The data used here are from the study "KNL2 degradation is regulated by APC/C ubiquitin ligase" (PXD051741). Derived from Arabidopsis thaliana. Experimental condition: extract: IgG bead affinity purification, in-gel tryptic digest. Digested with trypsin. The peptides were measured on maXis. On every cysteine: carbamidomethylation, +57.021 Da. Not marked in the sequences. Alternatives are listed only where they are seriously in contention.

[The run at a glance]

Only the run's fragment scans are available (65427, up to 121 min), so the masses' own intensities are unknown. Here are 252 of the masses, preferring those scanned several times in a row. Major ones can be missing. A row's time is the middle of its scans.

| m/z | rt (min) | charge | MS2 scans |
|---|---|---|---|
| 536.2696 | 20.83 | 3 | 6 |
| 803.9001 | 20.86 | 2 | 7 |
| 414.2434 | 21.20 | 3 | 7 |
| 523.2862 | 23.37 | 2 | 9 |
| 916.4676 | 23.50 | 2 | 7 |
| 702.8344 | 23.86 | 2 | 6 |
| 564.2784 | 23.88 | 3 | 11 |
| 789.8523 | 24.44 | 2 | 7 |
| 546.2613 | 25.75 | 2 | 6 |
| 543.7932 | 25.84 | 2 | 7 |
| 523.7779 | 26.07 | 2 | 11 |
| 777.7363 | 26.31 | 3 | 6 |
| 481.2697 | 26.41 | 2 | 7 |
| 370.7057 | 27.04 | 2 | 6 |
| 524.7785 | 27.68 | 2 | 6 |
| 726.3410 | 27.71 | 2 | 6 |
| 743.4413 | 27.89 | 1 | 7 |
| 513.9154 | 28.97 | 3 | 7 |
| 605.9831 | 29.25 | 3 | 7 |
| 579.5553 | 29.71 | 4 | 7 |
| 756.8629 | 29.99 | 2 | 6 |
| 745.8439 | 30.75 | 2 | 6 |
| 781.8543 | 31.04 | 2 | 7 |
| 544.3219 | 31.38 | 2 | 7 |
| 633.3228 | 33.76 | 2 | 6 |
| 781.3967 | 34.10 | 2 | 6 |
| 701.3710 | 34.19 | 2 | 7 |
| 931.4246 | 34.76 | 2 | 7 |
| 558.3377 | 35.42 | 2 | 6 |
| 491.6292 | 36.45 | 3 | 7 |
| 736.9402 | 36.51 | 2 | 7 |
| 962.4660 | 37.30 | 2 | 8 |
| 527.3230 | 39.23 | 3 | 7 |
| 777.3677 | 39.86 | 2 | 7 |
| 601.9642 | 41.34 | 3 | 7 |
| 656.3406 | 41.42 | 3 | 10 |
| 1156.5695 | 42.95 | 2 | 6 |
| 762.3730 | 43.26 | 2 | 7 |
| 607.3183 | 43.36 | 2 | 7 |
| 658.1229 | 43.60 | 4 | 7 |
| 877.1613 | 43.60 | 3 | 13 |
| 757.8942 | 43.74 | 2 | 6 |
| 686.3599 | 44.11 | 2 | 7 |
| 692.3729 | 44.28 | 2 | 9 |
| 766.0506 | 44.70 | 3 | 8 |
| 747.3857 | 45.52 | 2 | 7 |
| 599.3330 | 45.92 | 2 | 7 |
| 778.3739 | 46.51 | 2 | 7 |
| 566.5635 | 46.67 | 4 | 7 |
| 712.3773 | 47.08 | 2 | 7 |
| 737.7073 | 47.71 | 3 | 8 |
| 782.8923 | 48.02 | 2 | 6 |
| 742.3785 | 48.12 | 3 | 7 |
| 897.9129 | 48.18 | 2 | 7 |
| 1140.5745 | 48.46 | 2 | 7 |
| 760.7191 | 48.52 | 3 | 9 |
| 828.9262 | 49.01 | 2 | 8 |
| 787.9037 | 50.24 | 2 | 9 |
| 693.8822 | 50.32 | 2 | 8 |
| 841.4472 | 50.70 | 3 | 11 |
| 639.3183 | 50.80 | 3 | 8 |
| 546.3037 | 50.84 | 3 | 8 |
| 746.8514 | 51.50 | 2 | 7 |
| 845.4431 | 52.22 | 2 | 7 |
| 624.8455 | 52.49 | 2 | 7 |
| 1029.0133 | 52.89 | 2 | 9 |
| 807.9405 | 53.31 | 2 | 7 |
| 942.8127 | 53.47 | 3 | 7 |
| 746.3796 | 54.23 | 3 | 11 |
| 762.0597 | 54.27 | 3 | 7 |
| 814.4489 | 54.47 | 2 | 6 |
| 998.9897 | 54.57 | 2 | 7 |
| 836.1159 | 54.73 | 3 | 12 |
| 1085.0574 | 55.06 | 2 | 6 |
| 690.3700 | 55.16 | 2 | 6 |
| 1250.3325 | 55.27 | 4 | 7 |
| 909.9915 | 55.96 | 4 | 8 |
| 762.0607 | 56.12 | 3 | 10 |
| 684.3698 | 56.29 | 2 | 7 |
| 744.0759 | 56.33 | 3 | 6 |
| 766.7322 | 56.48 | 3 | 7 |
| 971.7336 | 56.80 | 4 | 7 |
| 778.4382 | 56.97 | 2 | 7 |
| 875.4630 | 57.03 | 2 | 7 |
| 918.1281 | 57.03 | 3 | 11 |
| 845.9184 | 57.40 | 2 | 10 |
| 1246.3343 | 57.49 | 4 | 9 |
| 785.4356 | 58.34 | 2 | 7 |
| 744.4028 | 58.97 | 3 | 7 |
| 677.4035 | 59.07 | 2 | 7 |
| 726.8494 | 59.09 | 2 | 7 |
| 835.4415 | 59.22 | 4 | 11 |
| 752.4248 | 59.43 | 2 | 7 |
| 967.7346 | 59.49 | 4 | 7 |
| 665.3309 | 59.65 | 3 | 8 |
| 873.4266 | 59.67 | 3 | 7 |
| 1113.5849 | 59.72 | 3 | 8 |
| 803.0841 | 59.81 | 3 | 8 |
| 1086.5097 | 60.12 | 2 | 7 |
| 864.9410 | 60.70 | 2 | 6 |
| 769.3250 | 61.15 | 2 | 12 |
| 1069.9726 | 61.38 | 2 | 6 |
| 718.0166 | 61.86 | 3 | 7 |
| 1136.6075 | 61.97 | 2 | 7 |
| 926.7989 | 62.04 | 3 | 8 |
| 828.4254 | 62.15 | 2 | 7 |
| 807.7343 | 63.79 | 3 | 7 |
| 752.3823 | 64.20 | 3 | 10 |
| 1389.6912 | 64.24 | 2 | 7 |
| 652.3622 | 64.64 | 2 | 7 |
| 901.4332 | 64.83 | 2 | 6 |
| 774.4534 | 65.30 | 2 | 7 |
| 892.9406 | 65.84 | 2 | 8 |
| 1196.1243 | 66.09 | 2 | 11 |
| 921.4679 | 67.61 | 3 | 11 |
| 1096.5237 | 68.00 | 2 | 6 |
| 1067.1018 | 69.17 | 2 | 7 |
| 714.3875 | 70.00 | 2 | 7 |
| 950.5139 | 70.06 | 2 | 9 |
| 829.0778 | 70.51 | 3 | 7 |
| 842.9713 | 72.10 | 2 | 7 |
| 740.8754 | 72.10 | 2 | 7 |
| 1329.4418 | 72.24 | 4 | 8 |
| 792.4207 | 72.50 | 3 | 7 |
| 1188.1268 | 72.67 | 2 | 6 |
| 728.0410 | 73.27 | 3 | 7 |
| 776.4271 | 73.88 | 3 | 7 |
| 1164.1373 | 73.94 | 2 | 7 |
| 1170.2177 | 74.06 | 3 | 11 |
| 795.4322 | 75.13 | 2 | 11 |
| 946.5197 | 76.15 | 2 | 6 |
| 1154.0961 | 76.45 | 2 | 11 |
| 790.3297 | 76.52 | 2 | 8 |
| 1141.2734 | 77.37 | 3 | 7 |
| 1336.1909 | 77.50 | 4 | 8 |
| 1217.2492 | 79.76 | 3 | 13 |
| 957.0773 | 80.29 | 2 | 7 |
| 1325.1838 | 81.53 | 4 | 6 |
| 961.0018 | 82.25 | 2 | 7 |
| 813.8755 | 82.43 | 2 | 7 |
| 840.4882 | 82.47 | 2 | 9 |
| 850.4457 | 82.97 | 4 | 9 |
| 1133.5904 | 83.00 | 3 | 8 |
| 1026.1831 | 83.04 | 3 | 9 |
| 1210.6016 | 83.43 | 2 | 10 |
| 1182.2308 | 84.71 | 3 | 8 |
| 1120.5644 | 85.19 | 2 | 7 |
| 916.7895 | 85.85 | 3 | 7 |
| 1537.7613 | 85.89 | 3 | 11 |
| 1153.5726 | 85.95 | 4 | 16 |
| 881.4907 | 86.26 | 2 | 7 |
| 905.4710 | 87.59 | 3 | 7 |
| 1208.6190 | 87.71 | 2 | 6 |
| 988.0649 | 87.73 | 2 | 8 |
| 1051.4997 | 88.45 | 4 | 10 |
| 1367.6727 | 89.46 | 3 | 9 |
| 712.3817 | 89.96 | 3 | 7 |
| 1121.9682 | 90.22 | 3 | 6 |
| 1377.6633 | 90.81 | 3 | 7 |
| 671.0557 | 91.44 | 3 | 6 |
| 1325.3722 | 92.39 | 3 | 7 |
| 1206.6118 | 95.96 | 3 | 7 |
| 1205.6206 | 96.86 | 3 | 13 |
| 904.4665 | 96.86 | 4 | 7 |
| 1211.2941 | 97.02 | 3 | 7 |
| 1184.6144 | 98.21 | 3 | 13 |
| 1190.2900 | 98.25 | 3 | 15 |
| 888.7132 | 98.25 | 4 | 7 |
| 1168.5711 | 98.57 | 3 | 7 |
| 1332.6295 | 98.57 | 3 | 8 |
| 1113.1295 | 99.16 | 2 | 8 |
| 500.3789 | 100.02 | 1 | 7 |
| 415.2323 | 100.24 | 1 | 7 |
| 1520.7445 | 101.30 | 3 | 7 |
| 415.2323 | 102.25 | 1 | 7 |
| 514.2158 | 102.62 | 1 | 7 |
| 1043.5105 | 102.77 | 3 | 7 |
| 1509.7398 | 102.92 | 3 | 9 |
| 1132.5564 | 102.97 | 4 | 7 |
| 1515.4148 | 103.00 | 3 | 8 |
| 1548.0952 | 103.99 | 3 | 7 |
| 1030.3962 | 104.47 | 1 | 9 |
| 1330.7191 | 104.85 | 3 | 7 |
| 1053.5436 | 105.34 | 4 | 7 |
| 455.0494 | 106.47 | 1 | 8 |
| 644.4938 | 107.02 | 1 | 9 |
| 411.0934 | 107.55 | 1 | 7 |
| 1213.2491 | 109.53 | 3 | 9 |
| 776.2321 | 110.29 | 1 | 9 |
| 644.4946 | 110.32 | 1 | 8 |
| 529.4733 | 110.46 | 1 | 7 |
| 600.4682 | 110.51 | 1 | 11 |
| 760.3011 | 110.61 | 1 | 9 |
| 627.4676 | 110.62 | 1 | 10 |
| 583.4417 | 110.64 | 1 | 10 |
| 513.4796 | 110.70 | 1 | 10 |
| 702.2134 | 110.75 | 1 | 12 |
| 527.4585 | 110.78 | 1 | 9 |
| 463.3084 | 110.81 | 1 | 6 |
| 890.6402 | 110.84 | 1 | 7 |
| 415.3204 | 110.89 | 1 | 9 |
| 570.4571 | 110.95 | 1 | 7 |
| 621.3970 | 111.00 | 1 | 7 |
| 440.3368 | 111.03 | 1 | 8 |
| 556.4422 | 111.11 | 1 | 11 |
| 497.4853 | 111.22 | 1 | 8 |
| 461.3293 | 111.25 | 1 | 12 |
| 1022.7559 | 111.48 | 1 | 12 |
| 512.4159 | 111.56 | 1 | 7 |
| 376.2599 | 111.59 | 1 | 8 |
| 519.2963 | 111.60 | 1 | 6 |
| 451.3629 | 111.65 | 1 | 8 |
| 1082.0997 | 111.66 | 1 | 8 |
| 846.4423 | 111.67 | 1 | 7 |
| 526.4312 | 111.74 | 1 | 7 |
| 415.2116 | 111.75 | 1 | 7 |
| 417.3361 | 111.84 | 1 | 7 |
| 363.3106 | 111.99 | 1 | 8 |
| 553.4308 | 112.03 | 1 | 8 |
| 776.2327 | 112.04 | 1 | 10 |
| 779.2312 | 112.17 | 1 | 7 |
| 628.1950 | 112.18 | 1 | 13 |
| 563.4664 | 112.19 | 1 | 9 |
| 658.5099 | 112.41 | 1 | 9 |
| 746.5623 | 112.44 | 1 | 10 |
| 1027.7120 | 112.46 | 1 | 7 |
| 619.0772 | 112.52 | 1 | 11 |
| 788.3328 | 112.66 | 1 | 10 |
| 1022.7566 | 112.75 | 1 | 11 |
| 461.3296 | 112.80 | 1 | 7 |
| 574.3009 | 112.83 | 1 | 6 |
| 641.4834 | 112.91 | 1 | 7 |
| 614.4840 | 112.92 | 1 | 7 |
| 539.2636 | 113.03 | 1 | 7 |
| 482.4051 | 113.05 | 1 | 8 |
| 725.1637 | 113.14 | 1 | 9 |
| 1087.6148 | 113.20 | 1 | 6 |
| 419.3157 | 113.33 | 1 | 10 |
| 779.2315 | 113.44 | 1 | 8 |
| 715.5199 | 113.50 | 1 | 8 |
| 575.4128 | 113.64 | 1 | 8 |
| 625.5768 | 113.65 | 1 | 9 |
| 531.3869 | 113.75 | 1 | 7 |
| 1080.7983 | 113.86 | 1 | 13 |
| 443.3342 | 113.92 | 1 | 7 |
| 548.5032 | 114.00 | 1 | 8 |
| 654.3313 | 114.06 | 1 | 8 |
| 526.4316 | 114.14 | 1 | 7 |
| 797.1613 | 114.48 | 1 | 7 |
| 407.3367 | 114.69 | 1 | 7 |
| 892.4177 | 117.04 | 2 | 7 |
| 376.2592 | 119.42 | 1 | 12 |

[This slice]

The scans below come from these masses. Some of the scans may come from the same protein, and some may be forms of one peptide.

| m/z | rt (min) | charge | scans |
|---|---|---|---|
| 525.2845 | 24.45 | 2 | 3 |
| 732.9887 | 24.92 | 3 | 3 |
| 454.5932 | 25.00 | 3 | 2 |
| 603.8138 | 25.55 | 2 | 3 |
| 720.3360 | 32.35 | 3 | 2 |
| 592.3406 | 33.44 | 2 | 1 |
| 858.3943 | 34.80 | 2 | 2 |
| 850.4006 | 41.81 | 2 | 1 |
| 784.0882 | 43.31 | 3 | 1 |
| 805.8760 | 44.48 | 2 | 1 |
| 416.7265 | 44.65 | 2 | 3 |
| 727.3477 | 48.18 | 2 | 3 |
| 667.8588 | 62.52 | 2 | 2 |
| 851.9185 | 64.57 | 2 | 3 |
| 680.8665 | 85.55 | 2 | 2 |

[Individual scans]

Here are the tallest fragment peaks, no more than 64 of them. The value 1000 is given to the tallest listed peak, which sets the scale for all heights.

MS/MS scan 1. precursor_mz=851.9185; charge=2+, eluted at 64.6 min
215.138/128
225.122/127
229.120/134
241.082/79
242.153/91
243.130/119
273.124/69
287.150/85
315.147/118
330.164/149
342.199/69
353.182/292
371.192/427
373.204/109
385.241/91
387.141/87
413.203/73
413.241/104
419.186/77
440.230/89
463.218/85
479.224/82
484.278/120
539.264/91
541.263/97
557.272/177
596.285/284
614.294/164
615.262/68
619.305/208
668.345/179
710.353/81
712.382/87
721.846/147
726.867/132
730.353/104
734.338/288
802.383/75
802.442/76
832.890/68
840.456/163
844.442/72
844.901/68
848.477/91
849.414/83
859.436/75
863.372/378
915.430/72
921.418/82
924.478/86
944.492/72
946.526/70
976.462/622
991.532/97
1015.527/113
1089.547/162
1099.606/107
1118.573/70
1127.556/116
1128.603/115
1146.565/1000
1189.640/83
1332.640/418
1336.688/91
Candidate: EIQWGLLEDSLEDR
How sure: 99%
Protein: Transcription initiation factor TFIID subunit 5 (TAF5, Q6S7B0)
Fragment assignments:
  215.138 a2
  225.122 b2-H2O
  243.130 b2
  273.124 y2-NH3
  287.150 int QW-CO
  315.147 int QW
  330.164 int SLE
  353.182 b3-H2O
  371.192 b3
  413.241 int GLLE
  419.186 y3
  539.264 b4-H2O
  557.272 b4
  596.285 b5-H2O
  614.294 b5
  619.305 y5
  710.353 b6-NH3
  721.846 y12-H2O++
  734.338 y6
  840.456 b7
  863.372 y7
  976.462 y8
  1089.547 y9
  1146.565 y10
  1332.640 y11

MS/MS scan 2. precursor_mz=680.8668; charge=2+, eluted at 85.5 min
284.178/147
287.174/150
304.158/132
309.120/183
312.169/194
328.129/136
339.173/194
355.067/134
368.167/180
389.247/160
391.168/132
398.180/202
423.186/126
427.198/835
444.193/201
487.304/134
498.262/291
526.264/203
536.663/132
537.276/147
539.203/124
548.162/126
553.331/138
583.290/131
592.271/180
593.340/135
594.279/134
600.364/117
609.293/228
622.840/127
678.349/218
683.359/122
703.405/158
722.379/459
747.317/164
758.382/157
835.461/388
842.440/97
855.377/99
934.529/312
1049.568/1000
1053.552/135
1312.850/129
Candidate: [+26.0157]-VWDVLLFEGTR
How sure: 85%
Next best: other, probability 15%
Protein: Rab-GAP TBC domain-containing protein (AXX17_At3g49570, A0A178V6P5)
Fragment assignments:
  284.178 a2
  312.169 b2
  427.198 b3
  526.264 b4
  592.271 y5-NH3
  609.293 y5
  722.379 y6
  835.461 y7
  934.529 y8
  1049.568 y9

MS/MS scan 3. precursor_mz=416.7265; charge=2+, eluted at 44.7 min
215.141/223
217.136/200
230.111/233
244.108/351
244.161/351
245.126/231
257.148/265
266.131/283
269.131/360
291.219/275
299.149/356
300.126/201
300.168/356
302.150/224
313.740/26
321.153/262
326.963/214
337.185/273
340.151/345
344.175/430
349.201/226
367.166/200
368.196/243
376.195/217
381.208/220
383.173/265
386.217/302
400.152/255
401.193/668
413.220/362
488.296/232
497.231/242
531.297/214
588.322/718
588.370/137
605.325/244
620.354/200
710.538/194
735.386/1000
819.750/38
Candidate: PFGLGWR
How sure: 80%
Next best: other, probability 20%
Protein: Rab-GAP TBC domain-containing protein (AXX17_At3g49570, A0A178V6P5), if the peptide is right
Fragment assignments:
  217.136 a2
  245.126 b2
  302.150 b3
  344.175 y2-NH3
  368.196 y6++
  401.193 y3-NH3
  531.297 y4
  588.322 y5
  735.386 y6

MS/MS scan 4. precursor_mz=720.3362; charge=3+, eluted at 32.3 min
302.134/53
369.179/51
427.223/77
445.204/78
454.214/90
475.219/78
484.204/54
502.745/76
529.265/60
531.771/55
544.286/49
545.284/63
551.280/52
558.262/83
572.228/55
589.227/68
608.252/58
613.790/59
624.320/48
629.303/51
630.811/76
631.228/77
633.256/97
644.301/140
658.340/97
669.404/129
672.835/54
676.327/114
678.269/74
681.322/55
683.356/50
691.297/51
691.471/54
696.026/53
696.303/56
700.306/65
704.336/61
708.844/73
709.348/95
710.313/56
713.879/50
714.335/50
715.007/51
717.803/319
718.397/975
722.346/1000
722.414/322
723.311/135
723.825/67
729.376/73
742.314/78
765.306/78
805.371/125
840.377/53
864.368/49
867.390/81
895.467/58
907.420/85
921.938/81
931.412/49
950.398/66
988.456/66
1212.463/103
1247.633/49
Candidate: SPLETDTQPGESHVNFGESK
How sure: 90%
Protein: Methyl-CpG-binding domain-containing protein 9 (MBD9, Q9SGH2)
Fragment assignments:
  427.223 b4
  502.745 y9++
  558.262 y10-H2O++
  644.301 y12++
  681.322 y6
  714.335 p-H2O+++
  931.412 y17++

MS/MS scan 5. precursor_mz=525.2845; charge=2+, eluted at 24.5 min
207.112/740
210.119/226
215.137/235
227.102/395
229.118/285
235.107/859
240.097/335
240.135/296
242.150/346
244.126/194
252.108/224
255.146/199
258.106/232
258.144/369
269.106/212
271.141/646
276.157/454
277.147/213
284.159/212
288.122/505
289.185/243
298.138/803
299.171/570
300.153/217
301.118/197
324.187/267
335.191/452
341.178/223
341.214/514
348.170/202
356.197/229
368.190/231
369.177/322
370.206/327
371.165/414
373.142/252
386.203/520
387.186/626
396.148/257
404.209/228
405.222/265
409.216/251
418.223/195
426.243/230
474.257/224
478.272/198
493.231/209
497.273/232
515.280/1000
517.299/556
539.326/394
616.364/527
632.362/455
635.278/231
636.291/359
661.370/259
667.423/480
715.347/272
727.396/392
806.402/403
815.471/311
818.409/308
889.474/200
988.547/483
Candidate: YAAQVLQEK
How sure: 99%
Protein: Rab-GAP TBC domain-containing protein (AXX17_At3g49570, A0A178V6P5)
Fragment assignments:
  207.112 a2
  235.107 b2
  258.144 y2-H2O
  271.141 int AAQ
  276.157 y2
  299.171 int AQV
  370.206 int AAQV
  386.203 y3-H2O
  387.186 y3-NH3
  404.209 y3
  517.299 y4
  616.364 y5
  727.396 y6-NH3
  815.471 y7

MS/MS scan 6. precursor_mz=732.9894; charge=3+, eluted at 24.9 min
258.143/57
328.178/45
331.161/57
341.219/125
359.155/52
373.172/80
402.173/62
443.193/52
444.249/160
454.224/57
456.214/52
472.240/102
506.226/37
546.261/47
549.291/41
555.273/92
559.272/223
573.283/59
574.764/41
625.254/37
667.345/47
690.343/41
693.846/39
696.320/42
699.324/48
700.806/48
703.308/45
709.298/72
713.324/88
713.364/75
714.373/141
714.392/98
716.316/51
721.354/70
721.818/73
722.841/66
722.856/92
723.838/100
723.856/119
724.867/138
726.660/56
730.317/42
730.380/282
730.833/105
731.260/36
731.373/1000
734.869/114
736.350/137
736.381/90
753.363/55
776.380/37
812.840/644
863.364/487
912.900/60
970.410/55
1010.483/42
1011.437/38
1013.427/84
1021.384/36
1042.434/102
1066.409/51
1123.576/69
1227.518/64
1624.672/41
Candidate: LGSDVTPDNASEEEGHPDAEK
How sure: 99%
Protein: Rab-GAP TBC domain-containing protein (AXX17_At3g49570, A0A178V6P5)
Fragment assignments:
  258.143 b3
  359.155 int GSDV
  373.172 b4
  444.249 a5
  454.224 b5-H2O
  472.240 b5
  506.226 y9++
  555.273 b6-H2O
  559.272 y5
  573.283 b6
  753.363 y7
  812.840 y15++
  863.364 y16++
  912.900 y17++
  970.410 y18++
  1011.437 y9
  1042.434 y20++
  1227.518 y11
  1624.672 y15

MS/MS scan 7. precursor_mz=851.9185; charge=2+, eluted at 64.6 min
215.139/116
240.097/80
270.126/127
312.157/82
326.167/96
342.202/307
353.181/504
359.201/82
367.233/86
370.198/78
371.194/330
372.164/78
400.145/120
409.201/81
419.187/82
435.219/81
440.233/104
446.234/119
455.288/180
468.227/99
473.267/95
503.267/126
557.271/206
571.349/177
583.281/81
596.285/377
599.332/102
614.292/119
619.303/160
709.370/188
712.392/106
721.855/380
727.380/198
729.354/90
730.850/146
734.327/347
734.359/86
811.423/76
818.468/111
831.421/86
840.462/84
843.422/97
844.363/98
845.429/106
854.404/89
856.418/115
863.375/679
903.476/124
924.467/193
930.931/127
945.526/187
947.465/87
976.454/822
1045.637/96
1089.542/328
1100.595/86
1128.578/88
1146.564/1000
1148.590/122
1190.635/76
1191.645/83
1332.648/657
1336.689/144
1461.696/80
Same precursor as scan 1 and at about the same time. The peaks in common include scan 1's y3, y5, y6, y7, y8, y9, y10 and y11.
Candidate: EIQWGLLEDSLEDR
How sure: 99%
Protein: Transcription initiation factor TFIID subunit 5 (TAF5, Q6S7B0)
Fragment assignments:
  215.139 a2
  353.181 b3-H2O
  371.194 b3
  372.164 int QWG
  419.187 y3
  557.271 b4
  596.285 b5-H2O
  614.292 b5
  619.303 y5
  709.370 b6-H2O
  721.855 y12-H2O++
  727.380 b6
  730.850 y12++
  734.327 y6
  840.462 b7
  863.375 y7
  976.454 y8
  1089.542 y9
  1146.564 y10
  1332.648 y11

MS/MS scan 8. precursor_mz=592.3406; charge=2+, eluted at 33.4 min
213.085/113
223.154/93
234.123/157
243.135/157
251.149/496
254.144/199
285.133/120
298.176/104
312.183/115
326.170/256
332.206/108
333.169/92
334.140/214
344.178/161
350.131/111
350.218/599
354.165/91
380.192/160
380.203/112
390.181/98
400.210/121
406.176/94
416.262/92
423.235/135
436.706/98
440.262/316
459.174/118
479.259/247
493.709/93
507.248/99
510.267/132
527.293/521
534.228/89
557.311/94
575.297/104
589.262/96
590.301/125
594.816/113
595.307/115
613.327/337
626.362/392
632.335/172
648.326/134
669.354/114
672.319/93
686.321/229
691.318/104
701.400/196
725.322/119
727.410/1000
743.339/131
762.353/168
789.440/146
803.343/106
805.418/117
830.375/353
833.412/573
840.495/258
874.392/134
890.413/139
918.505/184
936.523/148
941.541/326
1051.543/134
Candidate: LETITVSPAPR
How sure: 99%
Protein: Transcription initiation factor TFIID subunit 5 (TAF5, Q6S7B0)
Fragment assignments:
  243.135 b2
  326.170 b3-H2O
  344.178 b3
  423.235 y4-NH3
  440.262 y4
  510.267 y5-NH3
  527.293 y5
  626.362 y6
  727.410 y7
  840.495 y8
  941.541 y9

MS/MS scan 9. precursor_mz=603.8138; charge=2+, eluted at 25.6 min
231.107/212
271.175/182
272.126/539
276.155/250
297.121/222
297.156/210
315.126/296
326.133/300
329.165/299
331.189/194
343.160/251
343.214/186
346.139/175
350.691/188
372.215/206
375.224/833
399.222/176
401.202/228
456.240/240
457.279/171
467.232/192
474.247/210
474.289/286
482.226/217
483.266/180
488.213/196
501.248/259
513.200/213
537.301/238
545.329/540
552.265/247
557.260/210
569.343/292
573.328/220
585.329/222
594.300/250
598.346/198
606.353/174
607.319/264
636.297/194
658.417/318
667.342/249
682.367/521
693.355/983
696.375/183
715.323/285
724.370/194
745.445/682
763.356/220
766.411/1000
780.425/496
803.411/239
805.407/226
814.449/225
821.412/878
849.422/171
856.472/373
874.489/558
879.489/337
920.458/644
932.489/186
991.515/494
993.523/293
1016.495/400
Candidate: GSSTESIAVVEK
How sure: 99%
Protein: Rab-GAP TBC domain-containing protein (AXX17_At3g49570, A0A178V6P5)
Fragment assignments:
  276.155 y2
  315.126 b4-H2O
  375.224 y3
  399.222 int AVVE
  401.202 int ESIA
  474.289 y4
  545.329 y5
  658.417 y6
  715.323 b8-H2O
  745.445 y7
  856.472 y8-H2O
  874.489 y8

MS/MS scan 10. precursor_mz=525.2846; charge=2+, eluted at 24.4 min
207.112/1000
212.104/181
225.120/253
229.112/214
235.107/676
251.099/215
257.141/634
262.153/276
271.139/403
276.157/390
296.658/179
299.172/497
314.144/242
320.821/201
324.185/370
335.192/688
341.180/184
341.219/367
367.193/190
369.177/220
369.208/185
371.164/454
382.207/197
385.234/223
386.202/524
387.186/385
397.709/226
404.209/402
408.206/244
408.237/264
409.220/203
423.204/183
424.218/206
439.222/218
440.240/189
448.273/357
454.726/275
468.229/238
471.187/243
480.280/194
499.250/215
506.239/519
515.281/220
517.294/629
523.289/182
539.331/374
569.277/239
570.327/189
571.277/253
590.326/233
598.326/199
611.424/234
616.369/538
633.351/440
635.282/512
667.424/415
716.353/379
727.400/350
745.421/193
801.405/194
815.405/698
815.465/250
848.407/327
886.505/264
Same precursor as scan 5 and at about the same time. Shared peaks include that scan's b2, y2, y3, y4, y5 and y7.
Candidate: YAAQVLQEK
How sure: 99%
Protein: Rab-GAP TBC domain-containing protein (AXX17_At3g49570, A0A178V6P5)
Fragment assignments:
  207.112 a2
  235.107 b2
  271.139 int AAQ
  276.157 y2
  299.172 int AQV
  341.219 int QVL
  386.202 y3-H2O
  387.186 y3-NH3
  404.209 y3
  408.237 y7++
  517.294 y4
  616.369 y5
  727.400 y6-NH3
  815.465 y7
  886.505 y8

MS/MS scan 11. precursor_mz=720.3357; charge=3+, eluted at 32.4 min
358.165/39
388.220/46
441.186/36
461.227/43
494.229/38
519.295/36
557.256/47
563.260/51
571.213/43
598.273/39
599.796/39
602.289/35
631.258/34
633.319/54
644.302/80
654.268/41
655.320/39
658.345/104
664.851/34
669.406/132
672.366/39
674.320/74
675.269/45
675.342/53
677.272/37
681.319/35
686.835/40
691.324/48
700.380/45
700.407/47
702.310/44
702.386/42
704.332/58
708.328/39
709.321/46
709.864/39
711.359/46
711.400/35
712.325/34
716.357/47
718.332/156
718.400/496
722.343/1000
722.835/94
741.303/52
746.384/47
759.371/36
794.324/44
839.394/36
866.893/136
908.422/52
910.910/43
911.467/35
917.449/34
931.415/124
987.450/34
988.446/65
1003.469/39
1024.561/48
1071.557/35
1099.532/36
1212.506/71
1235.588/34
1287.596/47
Same precursor as scan 4 and at about the same time. Recurring here: that scan's y6, y12++ and y17++.
Candidate: SPLETDTQPGESHVNFGESK
How sure: 90%
Protein: Methyl-CpG-binding domain-containing protein 9 (MBD9, Q9SGH2)
Fragment assignments:
  494.229 y9-NH3++
  644.302 y12++
  681.319 y6
  691.324 y19+++
  708.328 y13++
  866.893 y16++
  917.449 y8
  931.415 y17++
  987.450 y9-NH3
  1287.596 y12

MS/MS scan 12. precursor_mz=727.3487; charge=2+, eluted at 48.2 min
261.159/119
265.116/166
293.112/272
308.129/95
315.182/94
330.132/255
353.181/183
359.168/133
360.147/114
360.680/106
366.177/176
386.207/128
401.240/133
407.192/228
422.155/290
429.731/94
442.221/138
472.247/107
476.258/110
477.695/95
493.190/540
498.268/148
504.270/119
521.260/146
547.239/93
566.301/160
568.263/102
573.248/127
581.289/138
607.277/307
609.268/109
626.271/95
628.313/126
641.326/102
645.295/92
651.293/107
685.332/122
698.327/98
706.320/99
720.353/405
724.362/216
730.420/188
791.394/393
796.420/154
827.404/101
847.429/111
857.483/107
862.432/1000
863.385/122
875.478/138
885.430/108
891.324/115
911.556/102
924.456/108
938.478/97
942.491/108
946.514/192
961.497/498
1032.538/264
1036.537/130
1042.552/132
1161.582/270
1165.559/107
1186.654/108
Candidate: YEEAVAALAEMEK
How sure: 99%
Protein: Rab-GAP TBC domain-containing protein (AXX17_At3g49570, A0A178V6P5)
Fragment assignments:
  265.116 a2
  293.112 b2
  360.680 y6++
  407.192 y3
  422.155 b3
  472.247 y9-H2O++
  493.190 b4
  581.289 y11++
  607.277 y5
  645.295 b6-H2O
  720.353 y6
  791.394 y7
  847.429 b8
  862.432 y8
  961.497 y9
  1032.538 y10
  1161.582 y11

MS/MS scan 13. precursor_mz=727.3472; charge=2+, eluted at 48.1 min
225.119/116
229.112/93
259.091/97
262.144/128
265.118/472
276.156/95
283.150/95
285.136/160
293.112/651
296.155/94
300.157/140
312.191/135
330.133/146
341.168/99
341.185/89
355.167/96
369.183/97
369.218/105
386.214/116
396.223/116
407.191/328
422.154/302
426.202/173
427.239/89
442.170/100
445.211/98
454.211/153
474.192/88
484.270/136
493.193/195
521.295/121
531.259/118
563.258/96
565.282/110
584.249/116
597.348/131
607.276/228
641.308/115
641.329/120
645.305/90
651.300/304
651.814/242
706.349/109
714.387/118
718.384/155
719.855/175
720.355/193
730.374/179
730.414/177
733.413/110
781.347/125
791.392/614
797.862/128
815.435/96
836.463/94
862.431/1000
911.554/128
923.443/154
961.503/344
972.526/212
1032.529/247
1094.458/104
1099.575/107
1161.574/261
Same precursor as scan 12 and at about the same time. The peaks in common include scan 12's y3, y5, y6, y7, y8, y9, y10 and y11.
Candidate: YEEAVAALAEMEK
How sure: 99%
Protein: Rab-GAP TBC domain-containing protein (AXX17_At3g49570, A0A178V6P5)
Fragment assignments:
  259.091 int EE
  265.118 a2
  276.156 y2
  293.112 b2
  300.157 int EAV
  407.191 y3
  422.154 b3
  445.211 int LAEM
  493.193 b4
  607.276 y5
  720.355 y6
  791.392 y7
  862.431 y8
  961.503 y9
  1032.529 y10
  1161.574 y11

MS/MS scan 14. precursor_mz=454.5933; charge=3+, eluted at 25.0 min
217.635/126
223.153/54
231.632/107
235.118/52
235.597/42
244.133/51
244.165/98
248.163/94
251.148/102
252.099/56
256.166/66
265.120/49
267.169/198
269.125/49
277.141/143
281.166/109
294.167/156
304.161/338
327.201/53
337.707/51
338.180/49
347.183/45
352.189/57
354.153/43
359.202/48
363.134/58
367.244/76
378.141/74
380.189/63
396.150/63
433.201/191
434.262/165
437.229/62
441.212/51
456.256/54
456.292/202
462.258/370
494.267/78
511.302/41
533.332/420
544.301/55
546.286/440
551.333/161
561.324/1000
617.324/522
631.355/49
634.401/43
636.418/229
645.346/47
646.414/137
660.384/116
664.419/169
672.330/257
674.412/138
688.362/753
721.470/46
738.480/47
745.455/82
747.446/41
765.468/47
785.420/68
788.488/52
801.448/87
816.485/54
Candidate: HRPAVIAALEER
How sure: 99%
Protein: Rab-GAP TBC domain-containing protein (AXX17_At3g49570, A0A178V6P5)
Fragment assignments:
  231.632 b4++
  256.166 int IAA
  277.141 b2-NH3
  281.166 b5++
  294.167 b2
  304.161 y2
  337.707 b6++
  433.201 y3
  434.262 a4
  462.258 b4
  533.332 a5
  544.301 b5-NH3
  546.286 y4
  561.324 b5
  617.324 y5
  646.414 a6
  674.412 b6
  688.362 y6
  745.455 b7
  788.488 a8
  801.448 y7
  816.485 b8

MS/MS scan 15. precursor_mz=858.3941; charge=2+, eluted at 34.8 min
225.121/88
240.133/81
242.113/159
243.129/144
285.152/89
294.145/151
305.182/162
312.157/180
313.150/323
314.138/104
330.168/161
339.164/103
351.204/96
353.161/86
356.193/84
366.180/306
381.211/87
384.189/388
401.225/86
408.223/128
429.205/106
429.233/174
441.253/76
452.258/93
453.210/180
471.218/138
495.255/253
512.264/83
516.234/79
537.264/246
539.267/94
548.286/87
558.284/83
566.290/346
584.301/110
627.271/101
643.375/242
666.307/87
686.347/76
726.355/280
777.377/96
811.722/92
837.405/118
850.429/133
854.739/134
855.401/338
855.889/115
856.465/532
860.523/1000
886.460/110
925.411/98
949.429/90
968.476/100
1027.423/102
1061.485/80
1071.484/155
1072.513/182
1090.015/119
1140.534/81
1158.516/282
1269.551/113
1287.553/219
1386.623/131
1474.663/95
Candidate: ETVVESSSM[+15.9949]NVGEFGK
How sure: 90%
Protein: ATP-dependent helicase/deoxyribonuclease subunit B (NPU, Q8L776)
Fragment assignments:
  312.157 b3-H2O
  330.168 b3
  351.204 y3
  429.233 b4
  537.264 y5
  558.284 b5
  1071.484 y10
  1158.516 y11
  1269.551 y12-H2O
  1287.553 y12
  1386.623 y13

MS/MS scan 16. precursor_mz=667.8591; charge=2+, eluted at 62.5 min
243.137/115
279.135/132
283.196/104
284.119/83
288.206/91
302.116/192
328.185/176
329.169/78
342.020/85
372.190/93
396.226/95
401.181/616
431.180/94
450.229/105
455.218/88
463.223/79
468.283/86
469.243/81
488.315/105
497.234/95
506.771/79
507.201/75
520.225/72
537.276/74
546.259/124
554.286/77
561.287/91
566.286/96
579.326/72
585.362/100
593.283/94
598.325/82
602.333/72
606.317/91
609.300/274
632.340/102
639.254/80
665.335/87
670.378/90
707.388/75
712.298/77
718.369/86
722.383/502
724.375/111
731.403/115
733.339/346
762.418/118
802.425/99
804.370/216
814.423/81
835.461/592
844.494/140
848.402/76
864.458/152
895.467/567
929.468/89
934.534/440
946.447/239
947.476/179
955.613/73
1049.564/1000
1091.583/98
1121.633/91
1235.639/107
Compared with scan 2, the neutral mass is about 26.02 Da lighter. Shared peaks include that scan's y5, y6, y7, y8 and y9. Moved by the same mass: scan 2's b3 to 401.181.
Candidate: VWDVLLFEGTR
How sure: 99%
Protein: Rab-GAP TBC domain-containing protein (AXX17_At3g49570, A0A178V6P5)
Fragment assignments:
  328.185 int DVL
  401.181 b3
  609.300 y5
  722.383 y6
  835.461 y7
  934.534 y8
  1049.564 y9
  1235.639 y10

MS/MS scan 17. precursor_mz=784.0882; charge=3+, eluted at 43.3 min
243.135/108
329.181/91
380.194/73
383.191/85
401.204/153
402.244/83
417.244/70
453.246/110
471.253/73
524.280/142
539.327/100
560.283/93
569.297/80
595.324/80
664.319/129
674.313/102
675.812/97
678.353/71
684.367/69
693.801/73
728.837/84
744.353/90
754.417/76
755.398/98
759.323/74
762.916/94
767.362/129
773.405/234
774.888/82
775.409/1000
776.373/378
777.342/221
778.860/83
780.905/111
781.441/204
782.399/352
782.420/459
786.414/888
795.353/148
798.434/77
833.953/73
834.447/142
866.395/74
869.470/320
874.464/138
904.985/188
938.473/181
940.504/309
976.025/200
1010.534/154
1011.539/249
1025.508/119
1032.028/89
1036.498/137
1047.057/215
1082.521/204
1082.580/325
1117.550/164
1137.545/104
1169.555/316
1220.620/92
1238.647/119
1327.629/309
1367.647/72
Candidate: SVAAAAAAAAAASKPSNPLVAFEHK
How sure: 99%
Protein: Rab-GAP TBC domain-containing protein (AXX17_At3g49570, A0A178V6P5)
Fragment assignments:
  329.181 b4
  453.246 b6-H2O
  471.253 b6
  524.280 b7-H2O
  560.283 y4
  595.324 b8-H2O
  684.367 b9
  755.398 b10
  762.916 y14++
  798.434 y15++
  833.953 y16++
  834.447 y16++ M+1
  869.470 y17++
  904.985 y18++
  940.504 y19++
  976.025 y20++
  1011.539 y21++
  1047.057 y22++
  1082.580 y23++
  1238.647 y11

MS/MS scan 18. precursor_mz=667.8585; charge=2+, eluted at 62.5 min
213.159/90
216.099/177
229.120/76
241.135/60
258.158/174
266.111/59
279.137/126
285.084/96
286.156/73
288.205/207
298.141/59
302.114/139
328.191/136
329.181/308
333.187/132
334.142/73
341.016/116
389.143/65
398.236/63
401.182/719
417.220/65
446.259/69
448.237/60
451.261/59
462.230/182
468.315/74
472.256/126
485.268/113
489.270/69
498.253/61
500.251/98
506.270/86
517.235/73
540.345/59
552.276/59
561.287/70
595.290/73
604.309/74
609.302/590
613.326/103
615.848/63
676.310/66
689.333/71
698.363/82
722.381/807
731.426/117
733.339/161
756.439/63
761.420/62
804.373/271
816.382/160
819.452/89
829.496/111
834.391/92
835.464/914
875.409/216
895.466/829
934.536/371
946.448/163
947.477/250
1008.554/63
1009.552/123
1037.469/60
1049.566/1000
Same precursor as scan 16 and at about the same time. The peaks in common include that scan's b3, y5, y6, y7, y8 and y9.
Candidate: VWDVLLFEGTR
How sure: 99%
Protein: Rab-GAP TBC domain-containing protein (AXX17_At3g49570, A0A178V6P5)
Fragment assignments:
  213.159 int VL
  258.158 a2
  286.156 b2
  302.114 int WD
  333.187 y3
  334.142 int FEG
  401.182 b3
  462.230 y4
  472.256 a4
  500.251 b4
  609.302 y5
  613.326 b5
  722.381 y6
  835.464 y7
  934.536 y8
  1049.566 y9

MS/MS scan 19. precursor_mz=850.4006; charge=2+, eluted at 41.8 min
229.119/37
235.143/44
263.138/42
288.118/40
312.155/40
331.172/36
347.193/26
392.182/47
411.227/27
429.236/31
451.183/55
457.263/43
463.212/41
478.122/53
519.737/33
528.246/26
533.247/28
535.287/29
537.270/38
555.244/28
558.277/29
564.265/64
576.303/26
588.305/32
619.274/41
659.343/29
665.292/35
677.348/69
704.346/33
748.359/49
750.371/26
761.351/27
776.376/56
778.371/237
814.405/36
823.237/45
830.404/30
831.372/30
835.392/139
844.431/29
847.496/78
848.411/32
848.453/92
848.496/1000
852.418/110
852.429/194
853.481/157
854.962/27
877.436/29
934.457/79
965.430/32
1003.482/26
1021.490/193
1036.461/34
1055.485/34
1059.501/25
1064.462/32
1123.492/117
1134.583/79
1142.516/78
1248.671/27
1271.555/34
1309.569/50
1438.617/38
Compared with scan 15, the neutral mass is about 15.99 Da lighter. Shared peaks include scan 15's b4, b5 and y5. Moved by the same mass: that scan's y10 to 1055.485, y11 to 1142.516, y12 to 1271.555.
Candidate: ETVVESSSMNVGEFGK
How sure: 90%
Protein: ATP-dependent helicase/deoxyribonuclease subunit B (NPU, Q8L776)
Fragment assignments:
  312.155 b3-H2O
  411.227 b4-H2O
  429.236 b4
  519.737 y10-NH3++
  528.246 y10++
  537.270 y5
  558.277 b5
  750.371 y7
  1036.461 a10
  1055.485 y10
  1064.462 b10
  1142.516 y11
  1271.555 y12
Likely co-fragmented peptide: TGEYLLSVSQDQTTR, 2+, precursor 849.42. Ions: b3 288.118, b4 451.183, b5 564.265, b6 677.348, y6 748.359, y7 835.392, y8 934.457, y9 1021.490, y10 1134.583

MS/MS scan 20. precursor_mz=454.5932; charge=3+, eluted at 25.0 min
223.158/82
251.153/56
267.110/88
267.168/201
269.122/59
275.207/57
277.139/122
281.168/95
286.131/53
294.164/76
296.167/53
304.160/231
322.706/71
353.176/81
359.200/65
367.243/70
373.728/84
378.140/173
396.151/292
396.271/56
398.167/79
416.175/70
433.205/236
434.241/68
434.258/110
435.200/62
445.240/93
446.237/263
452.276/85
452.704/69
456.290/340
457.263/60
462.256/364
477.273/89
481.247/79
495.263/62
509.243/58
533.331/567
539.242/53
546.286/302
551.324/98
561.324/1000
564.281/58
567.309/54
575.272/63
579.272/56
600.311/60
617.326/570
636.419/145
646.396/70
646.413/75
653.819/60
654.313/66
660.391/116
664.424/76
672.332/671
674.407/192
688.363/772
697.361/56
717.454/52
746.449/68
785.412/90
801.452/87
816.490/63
Same precursor as scan 14 and at about the same time. The peaks in common include scan 14's b6, b8, y2, y3, y4, y5, y6 and y7.
Candidate: HRPAVIAALEER
How sure: 99%
Protein: Rab-GAP TBC domain-containing protein (AXX17_At3g49570, A0A178V6P5)
Fragment assignments:
  277.139 b2-NH3
  281.168 b5++
  294.164 b2
  304.160 y2
  416.175 y3-NH3
  433.205 y3
  434.258 a4
  456.290 b9-H2O++
  462.256 b4
  477.273 y9-H2O++
  533.331 a5
  546.286 y4
  561.324 b5
  600.311 y5-NH3
  617.326 y5
  646.413 a6
  674.407 b6
  688.363 y6
  801.452 y7
  816.490 b8

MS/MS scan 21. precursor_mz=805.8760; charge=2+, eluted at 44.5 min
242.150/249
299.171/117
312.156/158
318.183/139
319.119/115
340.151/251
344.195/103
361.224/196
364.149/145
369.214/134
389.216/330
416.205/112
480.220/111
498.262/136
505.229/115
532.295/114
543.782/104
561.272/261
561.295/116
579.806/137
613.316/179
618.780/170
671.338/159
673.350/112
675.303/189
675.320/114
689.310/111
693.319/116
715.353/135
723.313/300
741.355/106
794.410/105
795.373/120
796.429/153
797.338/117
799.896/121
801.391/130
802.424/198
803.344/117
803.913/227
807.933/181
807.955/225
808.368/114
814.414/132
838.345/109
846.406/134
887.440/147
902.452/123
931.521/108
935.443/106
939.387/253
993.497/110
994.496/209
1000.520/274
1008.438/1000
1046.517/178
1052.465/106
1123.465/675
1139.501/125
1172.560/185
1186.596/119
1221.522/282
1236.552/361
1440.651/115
Candidate: VAAFVDPNFDSGESR
How sure: 90%
Protein: Methyl-CpG-binding domain-containing protein 9 (MBD9, Q9SGH2)
Fragment assignments:
  242.150 b3
  312.156 int VDP
  318.183 int AFV
  361.224 a4
  389.216 b4
  797.338 y7
  814.414 b8
  1008.438 y9
  1123.465 y10
  1440.651 y13

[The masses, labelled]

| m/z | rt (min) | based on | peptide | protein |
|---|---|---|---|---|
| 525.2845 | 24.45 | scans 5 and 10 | YAAQVLQEK | Rab-GAP TBC domain-containing protein (A0A178V6P5) |
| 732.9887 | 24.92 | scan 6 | LGSDVTPDNASEEEGHPDAEK | Rab-GAP TBC domain-containing protein (A0A178V6P5) |
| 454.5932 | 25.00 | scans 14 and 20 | HRPAVIAALEER | Rab-GAP TBC domain-containing protein (A0A178V6P5) |
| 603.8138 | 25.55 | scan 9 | GSSTESIAVVEK | Rab-GAP TBC domain-containing protein (A0A178V6P5) |
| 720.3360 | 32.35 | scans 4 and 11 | SPLETDTQPGESHVNFGESK | MBD9 |
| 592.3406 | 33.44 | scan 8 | LETITVSPAPR | TAF5 |
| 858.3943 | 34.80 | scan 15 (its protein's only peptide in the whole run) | ETVVESSSM[+15.9949]NVGEFGK | NPU (rests on one peptide) |
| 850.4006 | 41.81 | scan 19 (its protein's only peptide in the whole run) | ETVVESSSMNVGEFGK | NPU (rests on one peptide) |
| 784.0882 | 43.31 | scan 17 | SVAAAAAAAAAASKPSNPLVAFEHK | Rab-GAP TBC domain-containing protein (A0A178V6P5) |
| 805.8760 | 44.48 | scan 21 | VAAFVDPNFDSGESR | MBD9 |
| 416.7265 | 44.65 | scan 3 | PFGLGWR (uncertain) | Rab-GAP TBC domain-containing protein (A0A178V6P5), if the peptide is right |
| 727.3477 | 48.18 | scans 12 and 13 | YEEAVAALAEMEK | Rab-GAP TBC domain-containing protein (A0A178V6P5) |
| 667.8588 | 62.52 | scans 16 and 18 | VWDVLLFEGTR | Rab-GAP TBC domain-containing protein (A0A178V6P5) |
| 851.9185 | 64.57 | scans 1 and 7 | EIQWGLLEDSLEDR | TAF5 |
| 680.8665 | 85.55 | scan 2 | [+26.0157]-VWDVLLFEGTR | Rab-GAP TBC domain-containing protein (A0A178V6P5) |

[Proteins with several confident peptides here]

- Scans 1, 7 and 8: 2 peptides of Transcription initiation factor TFIID subunit 5 (TAF5, Q6S7B0). These scans cover residues 226-239 and 297-307 of its 669 residues.
- Scans 2, 5, 6, 9, 10, 12, 13, 14, 16, 17, 18 and 20: 7 peptides of Rab-GAP TBC domain-containing protein (AXX17_At3g49570, A0A178V6P5). These scans cover residues 3-27, 111-131, 294-305, 444-454, 521-532 and 703-724 of its 827 residues. Scan 3 may belong here too.
- Scans 4, 11 and 21: 2 peptides of Methyl-CpG-binding domain-containing protein 9 (MBD9, Q9SGH2). These scans cover residues 899-913 and 1504-1523 of its 2176 residues.